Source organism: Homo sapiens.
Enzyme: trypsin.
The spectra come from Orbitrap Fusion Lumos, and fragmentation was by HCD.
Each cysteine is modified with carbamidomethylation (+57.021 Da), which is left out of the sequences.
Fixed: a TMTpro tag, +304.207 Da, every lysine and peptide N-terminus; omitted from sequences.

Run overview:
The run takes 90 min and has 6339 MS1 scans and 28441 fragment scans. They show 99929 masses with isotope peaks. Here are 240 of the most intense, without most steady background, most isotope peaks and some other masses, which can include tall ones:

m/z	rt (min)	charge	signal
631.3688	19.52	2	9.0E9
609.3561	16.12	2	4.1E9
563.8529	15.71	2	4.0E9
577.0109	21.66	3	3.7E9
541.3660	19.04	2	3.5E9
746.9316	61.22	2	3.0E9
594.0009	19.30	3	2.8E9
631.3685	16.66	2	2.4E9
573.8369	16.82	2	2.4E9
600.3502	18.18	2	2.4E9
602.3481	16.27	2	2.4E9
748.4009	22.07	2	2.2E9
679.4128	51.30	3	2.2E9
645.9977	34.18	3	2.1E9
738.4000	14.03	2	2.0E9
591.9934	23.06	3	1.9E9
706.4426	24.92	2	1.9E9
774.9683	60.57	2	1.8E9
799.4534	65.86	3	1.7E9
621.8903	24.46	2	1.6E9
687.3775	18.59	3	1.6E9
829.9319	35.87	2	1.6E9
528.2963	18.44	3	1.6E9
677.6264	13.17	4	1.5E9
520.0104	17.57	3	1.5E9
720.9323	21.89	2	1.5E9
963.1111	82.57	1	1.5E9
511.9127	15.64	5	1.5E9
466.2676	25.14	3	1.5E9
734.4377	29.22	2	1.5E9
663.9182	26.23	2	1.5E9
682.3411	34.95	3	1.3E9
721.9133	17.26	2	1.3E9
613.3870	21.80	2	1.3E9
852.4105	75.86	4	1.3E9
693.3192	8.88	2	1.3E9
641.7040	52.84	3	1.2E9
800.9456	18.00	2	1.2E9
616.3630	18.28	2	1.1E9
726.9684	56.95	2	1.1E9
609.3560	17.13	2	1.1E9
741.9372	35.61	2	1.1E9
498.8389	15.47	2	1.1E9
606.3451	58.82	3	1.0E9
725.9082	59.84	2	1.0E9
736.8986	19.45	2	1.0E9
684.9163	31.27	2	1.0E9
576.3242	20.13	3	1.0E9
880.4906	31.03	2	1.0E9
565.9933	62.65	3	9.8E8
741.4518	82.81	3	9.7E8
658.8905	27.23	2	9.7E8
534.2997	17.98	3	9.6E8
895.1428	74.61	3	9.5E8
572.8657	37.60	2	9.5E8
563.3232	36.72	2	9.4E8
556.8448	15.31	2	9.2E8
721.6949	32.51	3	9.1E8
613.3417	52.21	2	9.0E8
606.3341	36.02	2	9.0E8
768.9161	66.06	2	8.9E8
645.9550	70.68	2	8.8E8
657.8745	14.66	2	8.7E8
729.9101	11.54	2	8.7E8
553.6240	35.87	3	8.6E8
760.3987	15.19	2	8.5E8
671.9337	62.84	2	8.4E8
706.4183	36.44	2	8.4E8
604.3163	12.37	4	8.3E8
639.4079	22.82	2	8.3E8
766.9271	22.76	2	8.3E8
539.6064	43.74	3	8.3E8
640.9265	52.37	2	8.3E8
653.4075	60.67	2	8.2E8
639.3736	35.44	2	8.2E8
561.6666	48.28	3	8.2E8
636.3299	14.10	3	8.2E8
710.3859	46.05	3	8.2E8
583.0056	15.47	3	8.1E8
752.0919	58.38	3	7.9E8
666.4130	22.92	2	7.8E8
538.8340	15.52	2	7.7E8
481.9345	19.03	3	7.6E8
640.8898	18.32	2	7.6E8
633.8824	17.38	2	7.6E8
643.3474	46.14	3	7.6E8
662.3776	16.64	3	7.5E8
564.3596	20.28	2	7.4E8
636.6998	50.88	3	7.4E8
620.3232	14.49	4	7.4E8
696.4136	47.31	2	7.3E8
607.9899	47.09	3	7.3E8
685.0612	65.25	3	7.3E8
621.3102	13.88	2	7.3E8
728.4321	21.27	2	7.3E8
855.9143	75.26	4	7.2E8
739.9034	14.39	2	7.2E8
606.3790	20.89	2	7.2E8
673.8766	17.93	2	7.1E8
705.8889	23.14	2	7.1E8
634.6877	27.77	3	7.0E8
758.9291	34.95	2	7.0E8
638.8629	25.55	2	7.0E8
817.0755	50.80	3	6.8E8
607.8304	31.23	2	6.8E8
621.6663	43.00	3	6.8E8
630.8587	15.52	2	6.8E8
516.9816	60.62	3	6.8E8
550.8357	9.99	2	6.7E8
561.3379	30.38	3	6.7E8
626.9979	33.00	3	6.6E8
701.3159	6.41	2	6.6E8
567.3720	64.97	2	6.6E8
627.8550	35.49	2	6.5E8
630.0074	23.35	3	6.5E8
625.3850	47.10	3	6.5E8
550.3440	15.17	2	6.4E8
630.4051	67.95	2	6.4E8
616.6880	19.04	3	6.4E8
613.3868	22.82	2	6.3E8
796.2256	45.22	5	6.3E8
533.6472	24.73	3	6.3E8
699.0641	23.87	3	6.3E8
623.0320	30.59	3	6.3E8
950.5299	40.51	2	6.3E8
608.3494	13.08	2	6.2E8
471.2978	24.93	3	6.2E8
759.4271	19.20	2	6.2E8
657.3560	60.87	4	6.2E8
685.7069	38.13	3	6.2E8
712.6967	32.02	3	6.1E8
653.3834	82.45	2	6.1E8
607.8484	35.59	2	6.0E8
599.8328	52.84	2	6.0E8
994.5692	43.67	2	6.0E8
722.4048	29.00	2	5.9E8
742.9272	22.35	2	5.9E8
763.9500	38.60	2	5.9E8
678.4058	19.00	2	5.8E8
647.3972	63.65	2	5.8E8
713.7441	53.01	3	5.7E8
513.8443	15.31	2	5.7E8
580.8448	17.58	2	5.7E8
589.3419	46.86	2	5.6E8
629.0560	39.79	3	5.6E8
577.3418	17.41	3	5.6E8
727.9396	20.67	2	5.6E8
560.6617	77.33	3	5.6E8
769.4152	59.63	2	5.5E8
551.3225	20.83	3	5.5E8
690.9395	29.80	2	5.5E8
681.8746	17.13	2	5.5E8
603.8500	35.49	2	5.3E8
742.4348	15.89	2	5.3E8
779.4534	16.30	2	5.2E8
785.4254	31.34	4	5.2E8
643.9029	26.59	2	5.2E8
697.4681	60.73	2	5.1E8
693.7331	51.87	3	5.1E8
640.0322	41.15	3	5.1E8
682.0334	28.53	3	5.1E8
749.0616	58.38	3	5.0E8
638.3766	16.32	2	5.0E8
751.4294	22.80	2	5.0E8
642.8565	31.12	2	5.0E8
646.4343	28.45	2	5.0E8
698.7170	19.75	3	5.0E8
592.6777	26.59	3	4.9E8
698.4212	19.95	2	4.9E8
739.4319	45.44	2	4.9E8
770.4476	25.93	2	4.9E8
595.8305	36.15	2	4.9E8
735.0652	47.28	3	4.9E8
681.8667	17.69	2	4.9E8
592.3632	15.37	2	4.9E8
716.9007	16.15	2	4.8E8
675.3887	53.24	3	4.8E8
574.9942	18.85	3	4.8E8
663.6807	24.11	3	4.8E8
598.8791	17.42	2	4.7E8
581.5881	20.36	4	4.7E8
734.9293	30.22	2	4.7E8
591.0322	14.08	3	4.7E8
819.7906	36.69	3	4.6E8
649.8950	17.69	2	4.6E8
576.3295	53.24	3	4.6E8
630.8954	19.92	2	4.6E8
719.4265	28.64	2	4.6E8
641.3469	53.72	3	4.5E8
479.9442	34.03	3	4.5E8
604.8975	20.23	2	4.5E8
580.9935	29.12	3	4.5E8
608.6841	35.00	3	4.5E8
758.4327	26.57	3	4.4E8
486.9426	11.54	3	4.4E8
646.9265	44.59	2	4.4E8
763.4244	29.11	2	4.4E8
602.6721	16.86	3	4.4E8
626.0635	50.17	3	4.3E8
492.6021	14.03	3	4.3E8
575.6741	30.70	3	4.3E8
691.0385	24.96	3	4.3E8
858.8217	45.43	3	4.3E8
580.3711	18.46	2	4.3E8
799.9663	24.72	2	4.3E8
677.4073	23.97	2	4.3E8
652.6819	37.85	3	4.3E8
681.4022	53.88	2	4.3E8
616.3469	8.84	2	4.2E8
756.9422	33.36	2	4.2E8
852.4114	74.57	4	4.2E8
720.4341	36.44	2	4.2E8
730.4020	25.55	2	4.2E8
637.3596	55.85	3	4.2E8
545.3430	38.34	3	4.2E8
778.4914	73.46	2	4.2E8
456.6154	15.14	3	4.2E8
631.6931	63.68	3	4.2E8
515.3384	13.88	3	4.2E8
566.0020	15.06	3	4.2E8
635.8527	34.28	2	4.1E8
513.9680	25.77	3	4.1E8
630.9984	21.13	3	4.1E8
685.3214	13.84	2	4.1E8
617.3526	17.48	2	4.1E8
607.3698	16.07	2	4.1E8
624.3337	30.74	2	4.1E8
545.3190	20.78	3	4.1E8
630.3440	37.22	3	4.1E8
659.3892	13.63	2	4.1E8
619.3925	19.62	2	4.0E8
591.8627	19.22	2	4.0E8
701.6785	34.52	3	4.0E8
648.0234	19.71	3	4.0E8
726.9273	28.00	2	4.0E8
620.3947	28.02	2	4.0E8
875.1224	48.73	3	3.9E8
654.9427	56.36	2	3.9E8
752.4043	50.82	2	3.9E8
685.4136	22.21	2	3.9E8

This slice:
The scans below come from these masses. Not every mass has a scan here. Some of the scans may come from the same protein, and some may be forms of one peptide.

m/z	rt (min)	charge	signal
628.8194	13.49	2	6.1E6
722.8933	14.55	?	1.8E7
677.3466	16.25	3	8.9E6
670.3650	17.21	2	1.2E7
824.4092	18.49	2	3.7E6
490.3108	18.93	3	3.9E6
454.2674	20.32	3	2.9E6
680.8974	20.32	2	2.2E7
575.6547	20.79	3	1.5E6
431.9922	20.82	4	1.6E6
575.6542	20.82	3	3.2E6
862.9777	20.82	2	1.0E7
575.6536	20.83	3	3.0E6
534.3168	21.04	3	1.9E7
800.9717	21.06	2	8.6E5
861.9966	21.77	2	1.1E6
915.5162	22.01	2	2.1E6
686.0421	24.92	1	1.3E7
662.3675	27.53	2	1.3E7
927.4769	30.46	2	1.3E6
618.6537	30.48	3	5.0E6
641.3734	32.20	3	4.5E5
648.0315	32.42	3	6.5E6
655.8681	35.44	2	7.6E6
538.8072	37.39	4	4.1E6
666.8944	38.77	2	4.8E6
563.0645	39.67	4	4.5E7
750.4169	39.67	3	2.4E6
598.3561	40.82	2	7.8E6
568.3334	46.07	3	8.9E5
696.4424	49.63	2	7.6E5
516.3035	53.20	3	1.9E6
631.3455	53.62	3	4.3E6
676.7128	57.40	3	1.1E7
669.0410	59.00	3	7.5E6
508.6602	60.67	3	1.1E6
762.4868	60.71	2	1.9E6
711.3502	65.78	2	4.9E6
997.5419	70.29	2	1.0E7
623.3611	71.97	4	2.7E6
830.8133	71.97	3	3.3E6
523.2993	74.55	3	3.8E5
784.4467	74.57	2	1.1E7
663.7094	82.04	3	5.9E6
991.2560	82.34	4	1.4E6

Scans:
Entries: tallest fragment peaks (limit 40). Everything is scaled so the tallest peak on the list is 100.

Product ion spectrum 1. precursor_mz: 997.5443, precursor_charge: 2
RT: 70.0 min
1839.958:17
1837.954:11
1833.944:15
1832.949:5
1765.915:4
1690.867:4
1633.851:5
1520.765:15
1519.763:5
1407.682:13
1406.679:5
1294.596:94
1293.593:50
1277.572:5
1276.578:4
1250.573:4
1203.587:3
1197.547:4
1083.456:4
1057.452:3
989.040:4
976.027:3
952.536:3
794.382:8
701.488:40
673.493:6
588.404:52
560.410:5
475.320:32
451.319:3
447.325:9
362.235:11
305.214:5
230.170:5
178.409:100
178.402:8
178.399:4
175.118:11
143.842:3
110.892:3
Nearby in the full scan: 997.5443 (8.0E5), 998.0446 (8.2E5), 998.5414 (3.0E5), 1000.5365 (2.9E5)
Explained peaks: 588.404 (b3) | 1293.593 (y11) | 701.488 (b4) | 475.320 (b2) | 175.118 (y1) | 362.235 (b1) | 447.325 (a2) | 794.382 (y7) | 673.493 (a4) | 305.214 (cleaved tag) | 1519.763 (y13) | 1406.679 (y12) | 560.410 (a3) | 1083.456 (y9)
Call: GILIPLCESGTCTLR
Posterior probability: 0.99

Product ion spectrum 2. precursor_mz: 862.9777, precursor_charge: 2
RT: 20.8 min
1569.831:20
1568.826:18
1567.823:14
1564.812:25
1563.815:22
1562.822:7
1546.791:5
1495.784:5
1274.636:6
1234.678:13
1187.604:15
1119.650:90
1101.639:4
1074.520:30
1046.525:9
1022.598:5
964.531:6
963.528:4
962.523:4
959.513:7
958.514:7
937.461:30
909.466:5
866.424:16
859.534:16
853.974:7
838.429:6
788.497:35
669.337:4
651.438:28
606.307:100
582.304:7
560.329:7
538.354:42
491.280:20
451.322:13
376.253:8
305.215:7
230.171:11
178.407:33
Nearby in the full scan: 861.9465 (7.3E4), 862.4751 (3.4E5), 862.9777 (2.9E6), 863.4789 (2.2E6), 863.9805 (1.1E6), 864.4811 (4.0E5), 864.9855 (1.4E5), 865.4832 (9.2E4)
Explained peaks: 606.307 (b3) | 1119.650 (y7) | 538.354 (y2) | 788.497 (y4) | 937.461 (b6) | 1074.520 (b7) | 651.438 (y3) | 491.280 (b2) | 866.424 (b5) | 859.534 (y5) | 1187.604 (b8) | 1234.678 (y8) | 451.322 (y1) | 1046.525 (a7) | 376.253 (b1) | 582.304 (internal-PYAHL) | 305.215 (cleaved tag) | 853.974 (parent-H2O^2+) | 560.329 (y7^2+) | 838.429 (a5) | 1274.636 (b9) | 909.466 (a6) | 1022.598 (y6) | 669.337 (internal-PYAHLS) | 1101.639 (y7-H2O)
Call: ADDPYAHLSK
Posterior probability: 0.99

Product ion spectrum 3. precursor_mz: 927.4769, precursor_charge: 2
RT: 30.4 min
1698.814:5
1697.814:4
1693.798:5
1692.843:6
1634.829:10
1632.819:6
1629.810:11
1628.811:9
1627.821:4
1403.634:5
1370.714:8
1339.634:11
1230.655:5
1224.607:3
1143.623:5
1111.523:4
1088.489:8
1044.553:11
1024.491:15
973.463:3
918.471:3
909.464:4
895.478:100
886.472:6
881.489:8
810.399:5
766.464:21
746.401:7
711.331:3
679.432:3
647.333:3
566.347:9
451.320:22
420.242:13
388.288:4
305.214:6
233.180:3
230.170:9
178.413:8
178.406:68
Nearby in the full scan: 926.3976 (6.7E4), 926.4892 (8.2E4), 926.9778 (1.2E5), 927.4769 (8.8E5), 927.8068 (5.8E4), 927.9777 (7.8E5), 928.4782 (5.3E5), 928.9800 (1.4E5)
Explained peaks: 895.478 (parent-CH4SO^2+) | 451.320 (y1) | 766.464 (y4) | 1024.491 (b7-CH4SO) | 420.242 (b1) | 1339.634 (b10-CH4SO) | 1044.553 (y6) | 566.347 (y2) | 1088.489 (b7) | 1370.714 (y10-CH4SO) | 881.489 (y5) | 746.401 (b5-CH4SO) | 305.214 (cleaved tag) | 1403.634 (b10) | 810.399 (b5) | 1230.655 (y8) | 1143.623 (y7) | 909.464 (b6-CH4SO) | 1111.523 (b8-CH4SO) | 711.331 (b4) | 679.432 (y3) | 1224.607 (b9-CH4SO) | 918.471 (parent-H2O^2+) | 647.333 (b4-CH4SO) | 973.463 (b6)
Call: DGM[+15.9949]SVYDSLDK
Posterior probability: 0.99

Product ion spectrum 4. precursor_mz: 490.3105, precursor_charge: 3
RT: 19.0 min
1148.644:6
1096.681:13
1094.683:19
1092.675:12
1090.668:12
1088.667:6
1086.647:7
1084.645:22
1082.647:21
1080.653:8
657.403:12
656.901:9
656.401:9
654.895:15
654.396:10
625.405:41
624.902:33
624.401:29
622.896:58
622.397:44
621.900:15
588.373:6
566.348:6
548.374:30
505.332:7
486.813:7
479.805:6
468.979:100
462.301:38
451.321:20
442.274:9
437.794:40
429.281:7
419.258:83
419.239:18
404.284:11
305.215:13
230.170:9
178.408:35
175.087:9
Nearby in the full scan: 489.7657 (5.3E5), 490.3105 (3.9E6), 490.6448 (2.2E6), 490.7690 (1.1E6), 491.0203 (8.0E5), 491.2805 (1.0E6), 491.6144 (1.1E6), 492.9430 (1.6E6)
Explained peaks: 468.979 (parent-CH4SO^3+) | 548.374 (y2) | 451.321 (y1) | 305.215 (cleaved tag) | 404.284 (b1) | 505.332 (b2)
Call: VTM[+15.9949]LRPK
Posterior probability: 0.90

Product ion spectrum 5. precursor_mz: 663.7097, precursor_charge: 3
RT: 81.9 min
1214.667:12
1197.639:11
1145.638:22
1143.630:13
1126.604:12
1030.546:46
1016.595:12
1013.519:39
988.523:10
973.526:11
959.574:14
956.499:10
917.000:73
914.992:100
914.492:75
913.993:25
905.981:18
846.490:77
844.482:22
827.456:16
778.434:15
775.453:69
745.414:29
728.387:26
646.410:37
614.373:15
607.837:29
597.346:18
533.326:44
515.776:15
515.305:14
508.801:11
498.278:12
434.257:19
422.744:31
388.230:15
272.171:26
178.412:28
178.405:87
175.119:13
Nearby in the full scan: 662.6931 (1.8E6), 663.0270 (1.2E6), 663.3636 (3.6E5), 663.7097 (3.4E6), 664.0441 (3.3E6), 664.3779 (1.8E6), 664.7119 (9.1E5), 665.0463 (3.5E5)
Explained peaks: 846.490 (b5) | 775.453 (b4) | 1030.546 (y9) | 533.326 (b2) | 1013.519 (y9-NH3) | 646.410 (b3) | 422.744 (y7^2+) | 607.837 (y11^2+) | 745.414 (y6) | 728.387 (y6-NH3) | 272.171 (y2) | 1145.638 (b8) | 844.482 (y7) | 434.257 (b1) | 597.346 (y5-NH3) | 827.456 (y7-NH3) | 614.373 (y5) | 515.776 (y9^2+) | 778.434 (y14^2+) | 515.305 (y4) | 959.574 (b6) | 175.119 (y1) | 1143.630 (y10) | 1214.667 (y11) | 1126.604 (y10-NH3) | 498.278 (y4-NH3) | 1016.595 (b7) | 1197.639 (y11-NH3) | 973.526 (y8) | 956.499 (y8-NH3)
Call: EVLEALGEVMVSRPR
Posterior probability: 0.99

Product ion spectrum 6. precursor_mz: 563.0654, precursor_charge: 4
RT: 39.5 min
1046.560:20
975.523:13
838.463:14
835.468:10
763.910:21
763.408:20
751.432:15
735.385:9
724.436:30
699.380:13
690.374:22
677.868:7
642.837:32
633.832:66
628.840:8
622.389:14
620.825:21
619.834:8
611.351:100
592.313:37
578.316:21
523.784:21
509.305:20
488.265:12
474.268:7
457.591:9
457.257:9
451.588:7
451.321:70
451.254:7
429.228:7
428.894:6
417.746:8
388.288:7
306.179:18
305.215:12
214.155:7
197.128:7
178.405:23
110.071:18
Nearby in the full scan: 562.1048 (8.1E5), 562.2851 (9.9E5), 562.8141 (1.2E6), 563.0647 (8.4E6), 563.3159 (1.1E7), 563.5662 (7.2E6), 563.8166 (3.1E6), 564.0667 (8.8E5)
Explained peaks: 611.351 (y2) | 451.321 (y1) | 633.832 (b9-H2O^2+) | 592.313 (b8^2+) | 642.837 (b9^2+) | 724.436 (y3) | 690.374 (b10-H2O^2+) | 763.910 (b11^2+ iso1) | 523.784 (b7^2+) | 1046.560 (b7) | 763.408 (b11^2+) | 509.305 (b2) | 306.179 (y2^2+) | 110.071 (H immonium) | 751.432 (b4) | 838.463 (b5) | 622.389 (b3) | 975.523 (b6) | 699.380 (b10^2+) | 488.265 (b6^2+) | 305.215 (cleaved tag) | 835.468 (y4-NH3) | 429.228 (b9^3+ iso1) | 428.894 (b9^3+)
Call: FGLESHAHTIQICK
Posterior probability: 0.99

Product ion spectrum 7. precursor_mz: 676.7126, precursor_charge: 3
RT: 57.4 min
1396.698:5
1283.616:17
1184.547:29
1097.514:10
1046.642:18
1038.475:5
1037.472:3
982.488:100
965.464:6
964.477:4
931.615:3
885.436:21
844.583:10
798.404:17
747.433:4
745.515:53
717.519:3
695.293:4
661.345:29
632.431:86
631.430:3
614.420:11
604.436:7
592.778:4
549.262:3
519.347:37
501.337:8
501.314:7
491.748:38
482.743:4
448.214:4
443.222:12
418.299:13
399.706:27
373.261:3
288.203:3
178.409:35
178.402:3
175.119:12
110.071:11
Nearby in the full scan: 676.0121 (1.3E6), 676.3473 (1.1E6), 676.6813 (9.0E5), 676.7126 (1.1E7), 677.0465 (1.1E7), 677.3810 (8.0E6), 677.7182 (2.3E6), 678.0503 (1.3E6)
Explained peaks: 982.488 (y8) | 632.431 (b3) | 745.515 (b4) | 491.748 (y8^2+) | 519.347 (b2) | 1184.547 (y10) | 661.345 (y5) | 399.706 (y6^2+) | 885.436 (y7) | 1046.642 (b7) | 1283.616 (y11) | 798.404 (y6) | 418.299 (b1) | 175.119 (y1) | 443.222 (y7^2+) | 614.420 (b3-H2O) | 110.071 (H immonium) | 844.583 (b5) | 1097.514 (y9) | 501.337 (b2-H2O) | 604.436 (a3) | 501.314 (y4) | 965.464 (y8-NH3) | 1396.698 (y12) | 592.778 (y10^2+) | 482.743 (y8-H2O^2+) | 695.293 (internal-PSHCNV) | 964.477 (y8-H2O) | 931.615 (b6) | 288.203 (y2) | 717.519 (a4) | 549.262 (y9^2+)
Call: LTIIVSDPSHCNVLR
Posterior probability: 0.99

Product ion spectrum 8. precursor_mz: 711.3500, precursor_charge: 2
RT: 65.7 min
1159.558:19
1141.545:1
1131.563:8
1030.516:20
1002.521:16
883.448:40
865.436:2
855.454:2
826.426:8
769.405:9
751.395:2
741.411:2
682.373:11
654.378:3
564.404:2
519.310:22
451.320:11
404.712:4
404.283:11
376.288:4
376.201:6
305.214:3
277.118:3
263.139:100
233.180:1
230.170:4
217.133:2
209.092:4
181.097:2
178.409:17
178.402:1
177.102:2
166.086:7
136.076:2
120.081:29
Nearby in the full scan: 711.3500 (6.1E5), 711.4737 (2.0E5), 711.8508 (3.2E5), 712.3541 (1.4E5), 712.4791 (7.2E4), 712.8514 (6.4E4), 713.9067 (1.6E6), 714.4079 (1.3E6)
Explained peaks: 263.139 (y2) | 883.448 (b6) | 120.081 (F immonium) | 519.310 (b2) | 1030.516 (b7) | 1159.558 (b8) | 1002.521 (a7) | 682.373 (b3) | 404.283 (b1) | 769.405 (b4) | 1131.563 (a8) | 826.426 (b5) | 166.086 (y1) | 376.288 (a1) | 277.118 (internal-FE) | 305.214 (cleaved tag) | 654.378 (a3) | 855.454 (a6) | 865.436 (b6-H2O) | 741.411 (a4) | 136.076 (Y immonium) | 751.395 (b4-H2O) | 1141.545 (b8-H2O)
Call: VDYSGGFEPF
Posterior probability: 0.99

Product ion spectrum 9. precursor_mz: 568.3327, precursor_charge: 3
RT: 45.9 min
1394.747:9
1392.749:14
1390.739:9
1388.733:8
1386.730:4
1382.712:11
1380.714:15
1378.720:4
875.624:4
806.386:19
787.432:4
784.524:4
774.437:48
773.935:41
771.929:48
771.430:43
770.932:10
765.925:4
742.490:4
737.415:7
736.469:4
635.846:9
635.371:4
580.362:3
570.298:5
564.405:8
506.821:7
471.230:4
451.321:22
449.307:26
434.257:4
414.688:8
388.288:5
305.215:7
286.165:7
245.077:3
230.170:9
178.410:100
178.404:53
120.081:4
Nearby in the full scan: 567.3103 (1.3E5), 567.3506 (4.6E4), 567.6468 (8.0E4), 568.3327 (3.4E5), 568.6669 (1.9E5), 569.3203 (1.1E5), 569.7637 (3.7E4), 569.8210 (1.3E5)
Explained peaks: -
Call: no confident match

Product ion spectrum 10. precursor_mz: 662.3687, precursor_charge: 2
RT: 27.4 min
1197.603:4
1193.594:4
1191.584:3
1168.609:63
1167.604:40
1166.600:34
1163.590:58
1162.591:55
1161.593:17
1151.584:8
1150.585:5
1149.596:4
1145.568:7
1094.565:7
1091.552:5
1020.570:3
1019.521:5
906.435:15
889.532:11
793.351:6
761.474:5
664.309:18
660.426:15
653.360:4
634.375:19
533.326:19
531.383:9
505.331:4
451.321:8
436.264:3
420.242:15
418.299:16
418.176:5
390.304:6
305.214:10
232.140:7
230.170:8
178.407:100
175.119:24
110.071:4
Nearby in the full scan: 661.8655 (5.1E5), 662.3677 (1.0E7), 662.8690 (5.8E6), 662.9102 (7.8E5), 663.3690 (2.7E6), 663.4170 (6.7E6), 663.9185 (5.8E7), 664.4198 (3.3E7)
Explained peaks: 175.119 (y1) | 664.309 (y5) | 418.299 (b1) | 660.426 (b3) | 906.435 (y7) | 889.532 (b5) | 305.214 (cleaved tag) | 531.383 (b2) | 793.351 (y6) | 390.304 (a1) | 761.474 (b4) | 418.176 (y3-NH3) | 653.360 (parent-H2O^2+) | 1020.570 (b6)
Call: LIETQMER
Posterior probability: 0.99

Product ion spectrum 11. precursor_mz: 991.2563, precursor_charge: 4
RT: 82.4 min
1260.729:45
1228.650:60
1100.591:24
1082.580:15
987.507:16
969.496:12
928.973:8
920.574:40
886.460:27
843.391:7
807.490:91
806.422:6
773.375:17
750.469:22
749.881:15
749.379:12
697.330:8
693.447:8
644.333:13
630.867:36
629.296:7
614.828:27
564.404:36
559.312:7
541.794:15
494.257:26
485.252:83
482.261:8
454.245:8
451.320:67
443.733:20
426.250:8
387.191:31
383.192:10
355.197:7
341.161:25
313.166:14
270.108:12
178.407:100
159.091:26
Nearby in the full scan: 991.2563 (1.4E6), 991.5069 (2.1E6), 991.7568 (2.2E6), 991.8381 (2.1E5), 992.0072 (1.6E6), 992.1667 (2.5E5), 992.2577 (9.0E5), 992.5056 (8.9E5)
Explained peaks: 807.490 (y5) | 485.252 (b6-H2O^2+) | 451.320 (y1) | 1228.650 (b8) | 1260.729 (y9) | 920.574 (y6) | 564.404 (y2) | 630.867 (y9^2+) | 387.191 (b4^2+) | 614.828 (b8^2+) | 886.460 (b5) | 159.091 (W immonium) | 494.257 (b6^2+) | 341.161 (internal-PGW) | 1100.591 (b7) | 750.469 (y4) | 443.733 (b5^2+) | 773.375 (b4) | 987.507 (b6) | 1082.580 (b7-H2O) | 541.794 (b7-H2O^2+) | 749.881 (b11^2+ iso1) | 644.333 (b3) | 270.108 (internal-PGD) | 969.496 (b6-H2O) | 749.379 (b11^2+) | 383.192 (internal-PGDI) | 482.261 (internal-PGDIV) | 454.245 (internal-PGWL) | 928.973 (b14^2+) | 693.447 (y3) | 629.296 (internal-PGDIVM[+15.9949])
Call: SHDEITIQPGDIVM[+15.9949]VDESQTGEPGWLGGELK
Posterior probability: 0.99

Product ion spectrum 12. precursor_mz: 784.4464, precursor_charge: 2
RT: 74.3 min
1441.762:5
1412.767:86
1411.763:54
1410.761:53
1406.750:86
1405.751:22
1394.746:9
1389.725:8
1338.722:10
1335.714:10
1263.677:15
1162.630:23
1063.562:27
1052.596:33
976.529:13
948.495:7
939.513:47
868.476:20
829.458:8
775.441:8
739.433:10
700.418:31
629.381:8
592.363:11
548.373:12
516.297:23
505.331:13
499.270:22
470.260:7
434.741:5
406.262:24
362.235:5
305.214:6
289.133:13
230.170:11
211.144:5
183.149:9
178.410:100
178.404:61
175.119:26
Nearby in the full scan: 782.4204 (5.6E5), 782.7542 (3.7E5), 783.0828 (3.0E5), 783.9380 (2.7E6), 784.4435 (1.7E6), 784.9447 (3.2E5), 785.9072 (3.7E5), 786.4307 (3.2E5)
Explained peaks: 939.513 (b6) | 1052.596 (b7) | 700.418 (y6) | 1063.562 (y9) | 175.119 (y1) | 406.262 (b1) | 516.297 (y4) | 1162.630 (y10) | 499.270 (y4-NH3) | 868.476 (b5) | 289.133 (y2-NH3) | 505.331 (b2) | 976.529 (y8) | 592.363 (b3) | 739.433 (b4) | 829.458 (y7) | 629.381 (y5) | 775.441 (parent-H2O^2+) | 305.214 (cleaved tag)
Call: TVSFEALPIMR
Posterior probability: 0.99

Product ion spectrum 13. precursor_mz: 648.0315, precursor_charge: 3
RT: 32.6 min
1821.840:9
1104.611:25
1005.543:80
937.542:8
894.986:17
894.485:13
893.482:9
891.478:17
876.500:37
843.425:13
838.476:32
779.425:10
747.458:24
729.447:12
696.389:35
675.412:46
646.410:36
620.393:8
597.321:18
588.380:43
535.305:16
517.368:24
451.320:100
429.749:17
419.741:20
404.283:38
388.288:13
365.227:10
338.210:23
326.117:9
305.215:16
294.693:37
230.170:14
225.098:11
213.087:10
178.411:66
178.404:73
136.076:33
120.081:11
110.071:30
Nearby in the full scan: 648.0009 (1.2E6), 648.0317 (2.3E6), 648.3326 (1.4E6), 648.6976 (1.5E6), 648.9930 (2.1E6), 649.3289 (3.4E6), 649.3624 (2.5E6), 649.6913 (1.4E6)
Explained peaks: 451.320 (y1) | 1005.543 (b6) | 675.412 (y3) | 588.380 (y2) | 404.283 (b1) | 294.693 (y2^2+) | 876.500 (b5) | 646.410 (b3) | 136.076 (Y immonium) | 838.476 (y4) | 110.071 (H immonium) | 1104.611 (b7) | 747.458 (b4) | 517.368 (b2) | 338.210 (y3^2+) | 419.741 (y4^2+) | 305.215 (cleaved tag) | 729.447 (b4-H2O) | 225.098 (internal-SH) | 937.542 (y5)
Call: VLETEEVYSHK
Posterior probability: 0.99

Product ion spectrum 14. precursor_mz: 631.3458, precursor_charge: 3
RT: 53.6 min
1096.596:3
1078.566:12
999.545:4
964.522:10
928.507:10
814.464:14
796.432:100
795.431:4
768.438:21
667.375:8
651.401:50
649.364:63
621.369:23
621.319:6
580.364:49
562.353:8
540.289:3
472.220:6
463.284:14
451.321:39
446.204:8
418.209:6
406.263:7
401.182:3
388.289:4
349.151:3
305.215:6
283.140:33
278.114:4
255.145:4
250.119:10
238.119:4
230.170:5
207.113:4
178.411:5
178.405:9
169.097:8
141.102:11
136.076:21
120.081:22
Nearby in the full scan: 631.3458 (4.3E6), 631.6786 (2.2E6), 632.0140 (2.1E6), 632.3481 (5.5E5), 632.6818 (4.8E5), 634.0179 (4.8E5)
Explained peaks: 796.432 (b4) | 649.364 (b3) | 651.401 (y3) | 580.364 (y2) | 451.321 (y1) | 283.140 (internal-PAN) | 621.369 (a3) | 120.081 (F immonium) | 768.438 (a4) | 136.076 (Y immonium) | 814.464 (y4) | 463.284 (b2) | 1078.566 (b7) | 141.102 (internal-PA-CO) | 964.522 (b6) | 928.507 (y5) | 250.119 (internal-NY-CO) | 446.204 (internal-PANY) | 562.353 (y2-H2O) | 169.097 (internal-PA) | 406.263 (b1) | 305.215 (cleaved tag) | 278.114 (internal-NY) | 999.545 (y6) | 1096.596 (y7) | 349.151 (internal-ANY) | 540.289 (y7-NH3^2+)
Call: TGWFPANYAEK
Posterior probability: 0.99

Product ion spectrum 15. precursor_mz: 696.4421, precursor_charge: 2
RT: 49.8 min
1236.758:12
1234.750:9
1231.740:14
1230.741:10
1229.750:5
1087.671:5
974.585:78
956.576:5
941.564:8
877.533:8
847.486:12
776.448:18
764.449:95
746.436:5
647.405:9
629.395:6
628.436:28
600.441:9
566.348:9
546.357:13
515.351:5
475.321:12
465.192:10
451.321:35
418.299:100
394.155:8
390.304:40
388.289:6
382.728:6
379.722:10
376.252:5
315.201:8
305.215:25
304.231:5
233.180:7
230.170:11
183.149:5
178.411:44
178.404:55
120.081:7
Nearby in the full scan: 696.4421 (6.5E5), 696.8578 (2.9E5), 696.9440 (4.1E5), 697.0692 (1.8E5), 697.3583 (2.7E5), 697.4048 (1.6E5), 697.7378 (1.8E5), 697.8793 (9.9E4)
Explained peaks: 418.299 (b1) | 764.449 (y4) | 974.585 (y6) | 390.304 (a1) | 451.321 (y1) | 628.436 (b3) | 305.215 (cleaved tag) | 600.441 (a3) | 566.348 (y2) | 941.564 (b6) | 877.533 (y5) | 382.728 (y4^2+) | 956.576 (y6-H2O) | 515.351 (b2) | 746.436 (y4-H2O)
Call: LPLPTDK
Posterior probability: 0.98

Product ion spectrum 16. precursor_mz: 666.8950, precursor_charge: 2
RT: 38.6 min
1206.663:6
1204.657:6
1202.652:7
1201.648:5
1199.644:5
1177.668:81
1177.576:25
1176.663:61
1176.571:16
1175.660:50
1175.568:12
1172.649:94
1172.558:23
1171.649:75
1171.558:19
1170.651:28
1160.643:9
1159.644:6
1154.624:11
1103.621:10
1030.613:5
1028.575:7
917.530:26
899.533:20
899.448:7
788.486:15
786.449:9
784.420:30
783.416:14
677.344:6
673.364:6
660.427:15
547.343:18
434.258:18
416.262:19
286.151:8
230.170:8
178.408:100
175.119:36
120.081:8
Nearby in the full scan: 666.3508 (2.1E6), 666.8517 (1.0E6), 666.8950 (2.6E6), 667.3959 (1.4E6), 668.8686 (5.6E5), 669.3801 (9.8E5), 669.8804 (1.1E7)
Explained peaks: 175.119 (y1) | 917.530 (b5) | 899.533 (y7) | 416.262 (y3) | 434.258 (b1) | 547.343 (b2) | 660.427 (b3) | 788.486 (b4) | 786.449 (y6) | 286.151 (y2-NH3) | 673.364 (y5) | 1030.613 (b6)
Call: EILQEIQR
Posterior probability: 0.50
Close rivals: ELIQEIQR 0.50

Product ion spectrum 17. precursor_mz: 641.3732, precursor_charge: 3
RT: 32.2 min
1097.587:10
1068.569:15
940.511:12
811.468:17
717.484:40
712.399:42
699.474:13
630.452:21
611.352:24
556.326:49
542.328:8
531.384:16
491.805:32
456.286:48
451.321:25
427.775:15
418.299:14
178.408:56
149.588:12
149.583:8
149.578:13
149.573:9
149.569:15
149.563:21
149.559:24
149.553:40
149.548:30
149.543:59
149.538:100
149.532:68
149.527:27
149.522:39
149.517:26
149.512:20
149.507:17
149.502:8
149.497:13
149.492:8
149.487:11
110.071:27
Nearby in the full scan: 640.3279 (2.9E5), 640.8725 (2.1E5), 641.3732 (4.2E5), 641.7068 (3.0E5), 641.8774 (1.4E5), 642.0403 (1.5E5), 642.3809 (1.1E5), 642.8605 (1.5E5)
Explained peaks: 556.326 (b8^2+) | 456.286 (b6^2+) | 712.399 (y3) | 717.484 (b4) | 491.805 (b7^2+) | 110.071 (H immonium) | 451.321 (y1) | 611.352 (y2) | 630.452 (b3) | 811.468 (y4) | 531.384 (b2) | 427.775 (b5^2+) | 1068.569 (y7) | 418.299 (b1) | 699.474 (b4-H2O) | 940.511 (y5)
Call: LLVSHGAEVTCK
Posterior probability: 0.99

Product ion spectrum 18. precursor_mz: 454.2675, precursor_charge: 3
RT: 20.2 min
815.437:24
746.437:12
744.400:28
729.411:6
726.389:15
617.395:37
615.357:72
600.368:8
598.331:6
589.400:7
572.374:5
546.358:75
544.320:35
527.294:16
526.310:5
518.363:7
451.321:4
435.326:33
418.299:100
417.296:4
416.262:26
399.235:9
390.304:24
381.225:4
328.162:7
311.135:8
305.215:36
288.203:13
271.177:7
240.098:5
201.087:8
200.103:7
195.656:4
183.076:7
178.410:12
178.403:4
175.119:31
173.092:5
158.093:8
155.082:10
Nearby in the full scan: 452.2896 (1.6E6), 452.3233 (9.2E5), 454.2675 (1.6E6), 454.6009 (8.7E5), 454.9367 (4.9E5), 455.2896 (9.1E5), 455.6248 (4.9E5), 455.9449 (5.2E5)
Explained peaks: 418.299 (b1) | 546.358 (b2) | 615.357 (y5) | 617.395 (b3) | 305.215 (cleaved tag) | 544.320 (y4) | 175.119 (y1) | 744.400 (y6) | 416.262 (y3) | 815.437 (y7) | 390.304 (a1) | 527.294 (y4-NH3) | 726.389 (y6-H2O) | 288.203 (y2) | 746.437 (b4) | 399.235 (y3-NH3) | 600.368 (b3-NH3) | 158.093 (y1-NH3) | 201.087 (internal-AE) | 518.363 (a2) | 183.076 (internal-AE-H2O) | 271.177 (y2-NH3) | 589.400 (a3) | 200.103 (internal-QA) | 328.162 (internal-AQQ) | 598.331 (y5-NH3) | 729.411 (b4-NH3) | 173.092 (internal-AE-CO) | 526.310 (y4-H2O)
Call: LQAEAQQLR
Posterior probability: 0.99

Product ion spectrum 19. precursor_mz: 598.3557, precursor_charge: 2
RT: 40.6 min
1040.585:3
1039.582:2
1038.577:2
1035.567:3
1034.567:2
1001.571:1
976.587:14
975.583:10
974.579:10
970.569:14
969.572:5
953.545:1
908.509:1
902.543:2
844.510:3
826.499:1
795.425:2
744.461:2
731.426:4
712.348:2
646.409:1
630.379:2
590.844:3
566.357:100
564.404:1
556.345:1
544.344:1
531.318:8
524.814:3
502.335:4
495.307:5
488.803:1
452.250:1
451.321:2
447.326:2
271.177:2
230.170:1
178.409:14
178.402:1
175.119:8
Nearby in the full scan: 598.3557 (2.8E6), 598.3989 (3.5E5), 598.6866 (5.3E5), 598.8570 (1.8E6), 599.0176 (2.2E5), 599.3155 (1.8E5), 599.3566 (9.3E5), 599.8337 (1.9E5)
Explained peaks: 566.357 (parent-CH4SO^2+) | 175.119 (y1) | 502.335 (y4) | 731.426 (b4-CH4SO) | 844.510 (b5-CH4SO) | 795.425 (b4) | 271.177 (y2-NH3) | 630.379 (b3-CH4SO) | 744.461 (y6) | 908.509 (b5) | 452.250 (b1)
Call: M[+15.9949]LETILR
Posterior probability: 0.90

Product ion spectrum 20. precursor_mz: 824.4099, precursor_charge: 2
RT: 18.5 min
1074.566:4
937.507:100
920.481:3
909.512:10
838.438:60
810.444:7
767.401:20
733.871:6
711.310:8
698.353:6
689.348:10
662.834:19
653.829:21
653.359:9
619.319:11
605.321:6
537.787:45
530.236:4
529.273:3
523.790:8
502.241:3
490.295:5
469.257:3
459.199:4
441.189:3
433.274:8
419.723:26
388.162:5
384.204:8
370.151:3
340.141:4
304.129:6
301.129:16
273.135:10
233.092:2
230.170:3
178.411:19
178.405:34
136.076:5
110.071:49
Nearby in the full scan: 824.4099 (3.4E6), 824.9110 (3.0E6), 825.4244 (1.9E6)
Explained peaks: 937.507 (b6) | 838.438 (b5) | 110.071 (H immonium) | 537.787 (b7^2+) | 653.829 (b9-H2O^2+) | 767.401 (b4) | 662.834 (b9^2+) | 301.129 (internal-HY) | 619.319 (b8^2+) | 909.512 (a6) | 689.348 (b10-H2O^2+) | 273.135 (internal-HY-CO) | 653.359 (b3) | 711.310 (y6) | 433.274 (b1) | 810.444 (a5) | 733.871 (b11^2+) | 698.353 (b10^2+) | 388.162 (internal-HYS) | 490.295 (b2) | 136.076 (Y immonium) | 1074.566 (b7) | 459.199 (internal-HYSA) | 370.151 (internal-HYS-H2O) | 920.481 (b6-NH3) | 529.273 (b7-NH3^2+)
Call: QGYNAVHYSAAY
Posterior probability: 0.99

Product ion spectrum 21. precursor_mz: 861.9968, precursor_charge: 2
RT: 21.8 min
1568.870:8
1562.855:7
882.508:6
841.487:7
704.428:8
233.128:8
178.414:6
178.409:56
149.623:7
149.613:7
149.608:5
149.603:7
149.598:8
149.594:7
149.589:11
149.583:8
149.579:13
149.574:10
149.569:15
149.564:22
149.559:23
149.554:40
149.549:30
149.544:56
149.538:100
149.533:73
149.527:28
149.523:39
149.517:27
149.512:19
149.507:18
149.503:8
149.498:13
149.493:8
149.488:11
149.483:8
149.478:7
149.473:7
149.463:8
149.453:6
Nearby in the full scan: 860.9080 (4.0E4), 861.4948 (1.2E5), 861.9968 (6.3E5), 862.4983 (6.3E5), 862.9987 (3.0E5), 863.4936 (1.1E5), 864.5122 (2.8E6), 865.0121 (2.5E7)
Explained peaks: 704.428 (b4) | 841.487 (b5) | 882.508 (y5)
Call: NTALHLACSK
Posterior probability: 0.60
Close rivals: something else 0.40

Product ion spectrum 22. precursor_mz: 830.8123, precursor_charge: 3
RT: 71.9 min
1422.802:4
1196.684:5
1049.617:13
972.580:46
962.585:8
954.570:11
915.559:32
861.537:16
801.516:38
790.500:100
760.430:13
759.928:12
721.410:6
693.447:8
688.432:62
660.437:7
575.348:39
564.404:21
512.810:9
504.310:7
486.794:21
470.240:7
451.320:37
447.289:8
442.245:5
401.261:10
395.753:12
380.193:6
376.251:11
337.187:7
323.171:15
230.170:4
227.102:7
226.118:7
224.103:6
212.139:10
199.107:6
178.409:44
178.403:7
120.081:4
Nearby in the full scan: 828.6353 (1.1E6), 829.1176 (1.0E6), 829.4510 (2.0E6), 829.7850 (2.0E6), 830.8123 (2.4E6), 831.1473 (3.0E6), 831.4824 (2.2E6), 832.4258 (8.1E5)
Explained peaks: 790.500 (y4) | 688.432 (b5) | 972.580 (b8) | 575.348 (b4) | 801.516 (b6) | 451.320 (y1) | 915.559 (b7) | 564.404 (y2) | 861.537 (y5) | 323.171 (internal-PPQ) | 1049.617 (y7) | 760.430 (y11^2+ iso1) | 395.753 (y4^2+) | 759.928 (y11^2+) | 954.570 (b8-H2O) | 376.251 (b1) | 962.585 (y6) | 693.447 (y3) | 447.289 (b2) | 227.102 (internal-PE) | 470.240 (internal-PPQF) | 504.310 (b3) | 660.437 (a5) | 226.118 (internal-PQ) | 380.193 (internal-GPPQ) | 199.107 (internal-PE-CO) | 1196.684 (y8) | 120.081 (F immonium)
Call: AAGALLNGPPQFSTAPEIK
Posterior probability: 0.99

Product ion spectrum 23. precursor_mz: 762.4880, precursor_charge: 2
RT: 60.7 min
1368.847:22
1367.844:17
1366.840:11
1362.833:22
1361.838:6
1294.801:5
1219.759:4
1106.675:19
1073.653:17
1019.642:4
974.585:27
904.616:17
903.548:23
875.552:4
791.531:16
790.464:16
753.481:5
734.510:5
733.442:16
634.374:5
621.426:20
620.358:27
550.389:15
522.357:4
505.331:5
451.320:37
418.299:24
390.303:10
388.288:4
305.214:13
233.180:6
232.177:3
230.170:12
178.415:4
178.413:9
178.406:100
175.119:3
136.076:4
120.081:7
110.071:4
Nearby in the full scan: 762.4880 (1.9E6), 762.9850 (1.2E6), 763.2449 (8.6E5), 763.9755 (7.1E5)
Explained peaks: 451.320 (y1) | 974.585 (b7) | 620.358 (b3) | 418.299 (b1) | 903.548 (b6) | 621.426 (y3) | 1106.675 (y8) | 904.616 (y6) | 1073.653 (b8) | 791.531 (y5) | 733.442 (b4) | 790.464 (b5) | 550.389 (y2) | 305.214 (cleaved tag) | 390.303 (a1) | 734.510 (y4) | 505.331 (b2) | 753.481 (parent-H2O^2+) | 875.552 (a6) | 1019.642 (y7)
Call: ISDLGLAVK
Posterior probability: 0.99

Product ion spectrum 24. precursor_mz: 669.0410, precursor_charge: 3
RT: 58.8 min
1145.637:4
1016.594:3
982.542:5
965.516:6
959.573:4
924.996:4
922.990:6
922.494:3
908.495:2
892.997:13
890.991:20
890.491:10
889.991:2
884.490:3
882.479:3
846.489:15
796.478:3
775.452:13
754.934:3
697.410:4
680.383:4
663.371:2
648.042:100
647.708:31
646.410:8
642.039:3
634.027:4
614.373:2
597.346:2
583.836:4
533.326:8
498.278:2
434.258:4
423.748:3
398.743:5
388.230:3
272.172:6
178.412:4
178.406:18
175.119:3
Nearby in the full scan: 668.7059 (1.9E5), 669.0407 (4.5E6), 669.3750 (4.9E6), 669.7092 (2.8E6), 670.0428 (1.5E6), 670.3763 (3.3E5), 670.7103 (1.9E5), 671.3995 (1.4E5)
Relative to scan 5, this peptide measures about 15.99 Da heavier. The peaks in common include scan 5's b4, b5, b6, b7, b8, y1, y2 and y5.
Explained peaks: 647.708 (parent-CH4SO^3+) | 846.489 (b5) | 775.452 (b4) | 533.326 (b2) | 646.410 (b3) | 272.172 (y2) | 982.542 (y9-CH4SO) | 434.258 (b1) | 697.410 (y6-CH4SO) | 1145.637 (b8) | 959.573 (b6) | 1016.594 (b7) | 175.119 (y1) | 796.478 (y7-CH4SO) | 498.278 (y4-NH3) | 663.371 (parent-NH3^3+) | 597.346 (y5-NH3) | 614.373 (y5)
Call: EVLEALGEVM[+15.9949]VSRPR
Posterior probability: 0.99

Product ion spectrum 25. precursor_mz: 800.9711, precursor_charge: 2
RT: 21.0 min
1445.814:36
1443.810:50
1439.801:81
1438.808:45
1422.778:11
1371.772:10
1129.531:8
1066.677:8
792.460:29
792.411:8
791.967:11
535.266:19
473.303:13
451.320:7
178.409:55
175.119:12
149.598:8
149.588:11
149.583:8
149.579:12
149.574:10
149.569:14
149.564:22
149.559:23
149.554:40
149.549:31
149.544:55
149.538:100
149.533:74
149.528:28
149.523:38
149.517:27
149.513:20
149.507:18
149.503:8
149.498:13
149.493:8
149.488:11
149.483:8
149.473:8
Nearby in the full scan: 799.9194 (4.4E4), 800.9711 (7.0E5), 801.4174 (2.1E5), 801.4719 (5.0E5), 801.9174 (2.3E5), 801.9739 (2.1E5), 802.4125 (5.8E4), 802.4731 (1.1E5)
Explained peaks: 792.460 (parent-NH3^2+) | 535.266 (y4) | 175.119 (y1) | 791.967 (parent-H2O^2+) | 1066.677 (b4)
Call: SKLESLCR
Posterior probability: 0.90

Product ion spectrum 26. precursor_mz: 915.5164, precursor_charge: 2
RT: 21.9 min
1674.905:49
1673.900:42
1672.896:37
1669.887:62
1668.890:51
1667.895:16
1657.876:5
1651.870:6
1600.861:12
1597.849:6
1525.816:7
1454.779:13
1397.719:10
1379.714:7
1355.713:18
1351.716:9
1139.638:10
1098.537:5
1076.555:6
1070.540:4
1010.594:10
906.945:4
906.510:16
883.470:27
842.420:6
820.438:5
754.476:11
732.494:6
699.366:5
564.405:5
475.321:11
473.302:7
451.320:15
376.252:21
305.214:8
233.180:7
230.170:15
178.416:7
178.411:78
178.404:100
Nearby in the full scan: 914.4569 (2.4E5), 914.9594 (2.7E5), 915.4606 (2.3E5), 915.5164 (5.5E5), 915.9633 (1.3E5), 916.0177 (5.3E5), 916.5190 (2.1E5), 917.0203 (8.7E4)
Explained peaks: 376.252 (b1) | 1355.713 (y9) | 906.510 (parent-H2O^2+) | 451.320 (y1) | 1454.779 (y10) | 475.321 (b2) | 1139.638 (y7) | 1351.716 (a10) | 305.214 (cleaved tag) | 1379.714 (b10) | 842.420 (b5) | 732.494 (y4) | 1098.537 (b7) | 564.405 (y2) | 1070.540 (a7)
Call: AVSEEQQPALK and a sodium ion in place of a proton (+21.982 Da), position not fixed by the fragments
Posterior probability: 0.90

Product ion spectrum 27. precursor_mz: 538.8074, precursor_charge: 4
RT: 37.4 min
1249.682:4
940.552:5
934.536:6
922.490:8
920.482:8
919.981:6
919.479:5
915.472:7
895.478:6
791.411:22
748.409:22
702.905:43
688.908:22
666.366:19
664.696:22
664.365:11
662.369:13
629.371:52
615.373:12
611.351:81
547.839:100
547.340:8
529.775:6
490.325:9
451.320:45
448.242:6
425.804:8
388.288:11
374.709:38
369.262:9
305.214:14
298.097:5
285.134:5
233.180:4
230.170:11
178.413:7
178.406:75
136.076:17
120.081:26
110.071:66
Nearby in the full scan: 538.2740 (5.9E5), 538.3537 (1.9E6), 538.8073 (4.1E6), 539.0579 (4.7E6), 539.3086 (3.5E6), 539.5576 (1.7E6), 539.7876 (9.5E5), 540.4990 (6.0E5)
Explained peaks: 547.839 (b4^2+) | 611.351 (y2) | 110.071 (H immonium) | 629.371 (b5^2+) | 451.320 (y1) | 702.905 (b6^2+) | 374.709 (y3^2+) | 120.081 (F immonium) | 748.409 (y3) | 136.076 (Y immonium) | 305.214 (cleaved tag) | 369.262 (b1^2+) | 490.325 (b3^2+) | 425.804 (b2^2+) | 529.775 (y5^2+) | 448.242 (y4^2+) | 895.478 (y4) | 285.134 (internal-FH) | 298.097 (internal-HC)
Call: KIEDYFHCK
Posterior probability: 0.99

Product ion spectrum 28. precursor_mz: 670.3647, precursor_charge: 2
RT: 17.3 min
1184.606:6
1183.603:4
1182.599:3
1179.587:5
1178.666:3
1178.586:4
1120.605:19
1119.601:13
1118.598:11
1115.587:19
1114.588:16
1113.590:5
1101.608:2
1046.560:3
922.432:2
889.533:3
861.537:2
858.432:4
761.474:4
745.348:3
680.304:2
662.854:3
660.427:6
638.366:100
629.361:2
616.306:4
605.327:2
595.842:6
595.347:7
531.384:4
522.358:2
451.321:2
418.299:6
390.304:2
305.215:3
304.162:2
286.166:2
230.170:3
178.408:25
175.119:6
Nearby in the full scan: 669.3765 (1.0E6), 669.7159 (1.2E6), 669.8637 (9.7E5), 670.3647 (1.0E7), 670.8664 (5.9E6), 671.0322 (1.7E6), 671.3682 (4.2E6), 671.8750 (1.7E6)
Relative to scan 10, the neutral mass is about 15.99 Da heavier. Recurring here: that scan's b1, b2, b3, b4, b5 and y1. Shifted by that mass: that scan's y5 to 680.304, y7 to 922.432.
Explained peaks: 638.366 (parent-CH4SO^2+) | 175.119 (y1) | 660.427 (b3) | 418.299 (b1) | 531.384 (b2) | 858.432 (y7-CH4SO) | 616.306 (y5-CH4SO) | 761.474 (b4) | 889.533 (b5) | 745.348 (y6-CH4SO) | 305.215 (cleaved tag) | 390.304 (a1) | 680.304 (y5) | 861.537 (a5) | 304.162 (y2) | 922.432 (y7) | 1101.608 (b7-CH4SO)
Call: LIETQM[+15.9949]ER
Posterior probability: 0.90

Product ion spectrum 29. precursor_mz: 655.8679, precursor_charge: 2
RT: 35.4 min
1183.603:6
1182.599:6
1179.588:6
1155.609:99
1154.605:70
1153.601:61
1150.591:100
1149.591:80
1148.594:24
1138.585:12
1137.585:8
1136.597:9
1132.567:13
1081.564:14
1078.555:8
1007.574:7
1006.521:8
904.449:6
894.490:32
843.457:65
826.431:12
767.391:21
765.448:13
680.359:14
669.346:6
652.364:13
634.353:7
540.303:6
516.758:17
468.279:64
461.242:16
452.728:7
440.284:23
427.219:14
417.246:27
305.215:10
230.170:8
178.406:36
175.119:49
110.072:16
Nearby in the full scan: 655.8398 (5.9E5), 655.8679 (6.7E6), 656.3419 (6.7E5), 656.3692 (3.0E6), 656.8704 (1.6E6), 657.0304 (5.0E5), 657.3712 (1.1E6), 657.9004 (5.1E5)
Explained peaks: 843.457 (y7) | 468.279 (b1) | 175.119 (y1) | 894.490 (b5) | 417.246 (y3) | 440.284 (a1) | 427.219 (internal-PSLE) | 765.448 (b4) | 652.364 (b3) | 826.431 (y7-NH3) | 305.215 (cleaved tag) | 1007.574 (b6) | 634.353 (b3-H2O) | 669.346 (internal-PSLELE) | 540.303 (internal-PSLEL)
Call: YPSLELER
Posterior probability: 0.99

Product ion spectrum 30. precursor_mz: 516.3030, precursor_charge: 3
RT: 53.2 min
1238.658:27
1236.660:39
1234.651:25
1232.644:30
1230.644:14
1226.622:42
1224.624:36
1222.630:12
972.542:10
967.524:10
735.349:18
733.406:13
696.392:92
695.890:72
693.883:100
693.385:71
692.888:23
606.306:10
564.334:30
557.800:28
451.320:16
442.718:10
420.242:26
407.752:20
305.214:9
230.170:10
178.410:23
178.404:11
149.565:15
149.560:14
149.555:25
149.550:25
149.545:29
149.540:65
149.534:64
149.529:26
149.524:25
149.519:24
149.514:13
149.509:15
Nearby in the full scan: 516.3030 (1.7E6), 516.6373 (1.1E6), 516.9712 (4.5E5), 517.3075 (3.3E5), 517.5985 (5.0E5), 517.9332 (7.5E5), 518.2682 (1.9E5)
Explained peaks: -
Call: no reliable match

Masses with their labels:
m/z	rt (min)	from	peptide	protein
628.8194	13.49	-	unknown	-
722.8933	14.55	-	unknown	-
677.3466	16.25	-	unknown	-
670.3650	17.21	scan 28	LIETQM[+15.9949]ER	CNOT3
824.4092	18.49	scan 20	QGYNAVHYSAAY	ANKRD28
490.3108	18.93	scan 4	VTM[+15.9949]LRPK	MRE11
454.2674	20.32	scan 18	LQAEAQQLR	CDC37
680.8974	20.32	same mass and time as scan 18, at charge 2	LQAEAQQLR	CDC37
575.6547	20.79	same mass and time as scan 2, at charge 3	ADDPYAHLSK	ABCF1
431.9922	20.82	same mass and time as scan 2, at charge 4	ADDPYAHLSK	ABCF1
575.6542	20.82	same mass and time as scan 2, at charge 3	ADDPYAHLSK	ABCF1
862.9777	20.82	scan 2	ADDPYAHLSK	ABCF1
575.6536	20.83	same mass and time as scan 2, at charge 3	ADDPYAHLSK	ABCF1
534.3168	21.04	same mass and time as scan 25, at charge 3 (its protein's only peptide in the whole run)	SKLESLCR	TXLNA (or a close relative) (rests on one peptide)
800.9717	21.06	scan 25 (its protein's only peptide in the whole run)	SKLESLCR	TXLNA (or a close relative) (rests on one peptide)
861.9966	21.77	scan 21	NTALHLACSK (uncertain)	ANKRD28 (or a close relative), if the peptide is right
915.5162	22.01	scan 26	AVSEEQQPALK + a sodium ion in place of a proton (+21.982 Da) (site open)	ABCF1
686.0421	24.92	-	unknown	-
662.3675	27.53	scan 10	LIETQMER	CNOT3
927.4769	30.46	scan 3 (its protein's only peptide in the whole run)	DGM[+15.9949]SVYDSLDK	ARAF (rests on one peptide)
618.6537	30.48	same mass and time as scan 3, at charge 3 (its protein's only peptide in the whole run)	DGM[+15.9949]SVYDSLDK	ARAF (rests on one peptide)
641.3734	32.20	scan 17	LLVSHGAEVTCK	ANKRD28
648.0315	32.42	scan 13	VLETEEVYSHK	GRK5
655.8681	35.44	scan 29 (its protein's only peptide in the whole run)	YPSLELER	HP1BP3 (rests on one peptide)
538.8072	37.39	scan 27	KIEDYFHCK	TDRD7
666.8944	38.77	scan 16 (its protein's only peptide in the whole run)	EILQEIQR (I or L uncertain)	RABEP2 (or a close relative) (rests on one peptide)
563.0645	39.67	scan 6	FGLESHAHTIQICK	ABCF1
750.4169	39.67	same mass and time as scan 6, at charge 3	FGLESHAHTIQICK	ABCF1
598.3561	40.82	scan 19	M[+15.9949]LETILR	CNOT3
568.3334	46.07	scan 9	unknown	-
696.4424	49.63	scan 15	LPLPTDK	TDRD7
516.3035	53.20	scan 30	unknown	-
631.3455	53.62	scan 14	TGWFPANYAEK	ITSN1 (or a close relative)
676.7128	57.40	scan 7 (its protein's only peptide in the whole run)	LTIIVSDPSHCNVLR	RPP30 (rests on one peptide)
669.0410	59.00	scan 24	EVLEALGEVM[+15.9949]VSRPR	ABCF1
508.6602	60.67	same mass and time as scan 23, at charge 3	ISDLGLAVK	GRK5
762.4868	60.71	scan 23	ISDLGLAVK	GRK5
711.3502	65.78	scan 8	VDYSGGFEPF	MRE11
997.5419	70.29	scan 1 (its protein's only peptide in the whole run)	GILIPLCESGTCTLR	BYSL (rests on one peptide)
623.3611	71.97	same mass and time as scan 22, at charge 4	AAGALLNGPPQFSTAPEIK	CNOT3
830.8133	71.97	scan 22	AAGALLNGPPQFSTAPEIK	CNOT3
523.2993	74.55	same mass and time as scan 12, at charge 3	TVSFEALPIMR	ANKRD28
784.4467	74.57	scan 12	TVSFEALPIMR	ANKRD28
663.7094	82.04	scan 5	EVLEALGEVMVSRPR	ABCF1
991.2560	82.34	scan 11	SHDEITIQPGDIVM[+15.9949]VDESQTGEPGWLGGELK	ITSN1 (or a close relative)

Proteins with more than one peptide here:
- Scans 2, 5, 6, 24 and 26: 4 peptides of ATP-binding cassette sub-family F member 1 (ABCF1, Q8NE71). These scans cover residues 164-174, 246-255, 729-742 and 830-844 of its 845 residues.
- Scans 4 and 8: 2 peptides of Double-strand break repair protein MRE11 (MRE11, P49959). These scans cover residues 198-204 and 367-376 of its 708 residues.
- Scans 10, 19, 22 and 28: 3 peptides of CCR4-NOT transcription complex subunit 3 (CNOT3, O75175). These scans cover residues 83-90, 182-188 and 517-535 of its 753 residues.
- Scans 11 and 14: 2 peptides of Isoform 3 of Intersectin-1 (ITSN1, Q15811-3). These scans cover residues 755-785 and 788-798 of its 1144 residues. Each could also come from a close relative.
- Scans 12, 17 and 20: 3 peptides of Serine/threonine-protein phosphatase 6 regulatory ankyrin repeat subunit A (ANKRD28, O15084). These scans cover residues 191-202, 504-515 and 1009-1019 of its 1053 residues. Scan 21 may belong here too.
- Scans 13 and 23: 2 peptides of G protein-coupled receptor kinase 5 (GRK5, P34947). These scans cover residues 327-335 and 401-411 of its 590 residues.
- Scans 15 and 27: 2 peptides of Tudor domain-containing protein 7 (TDRD7, Q8NHU6). These scans cover residues 406-412 and 685-693 of its 1098 residues.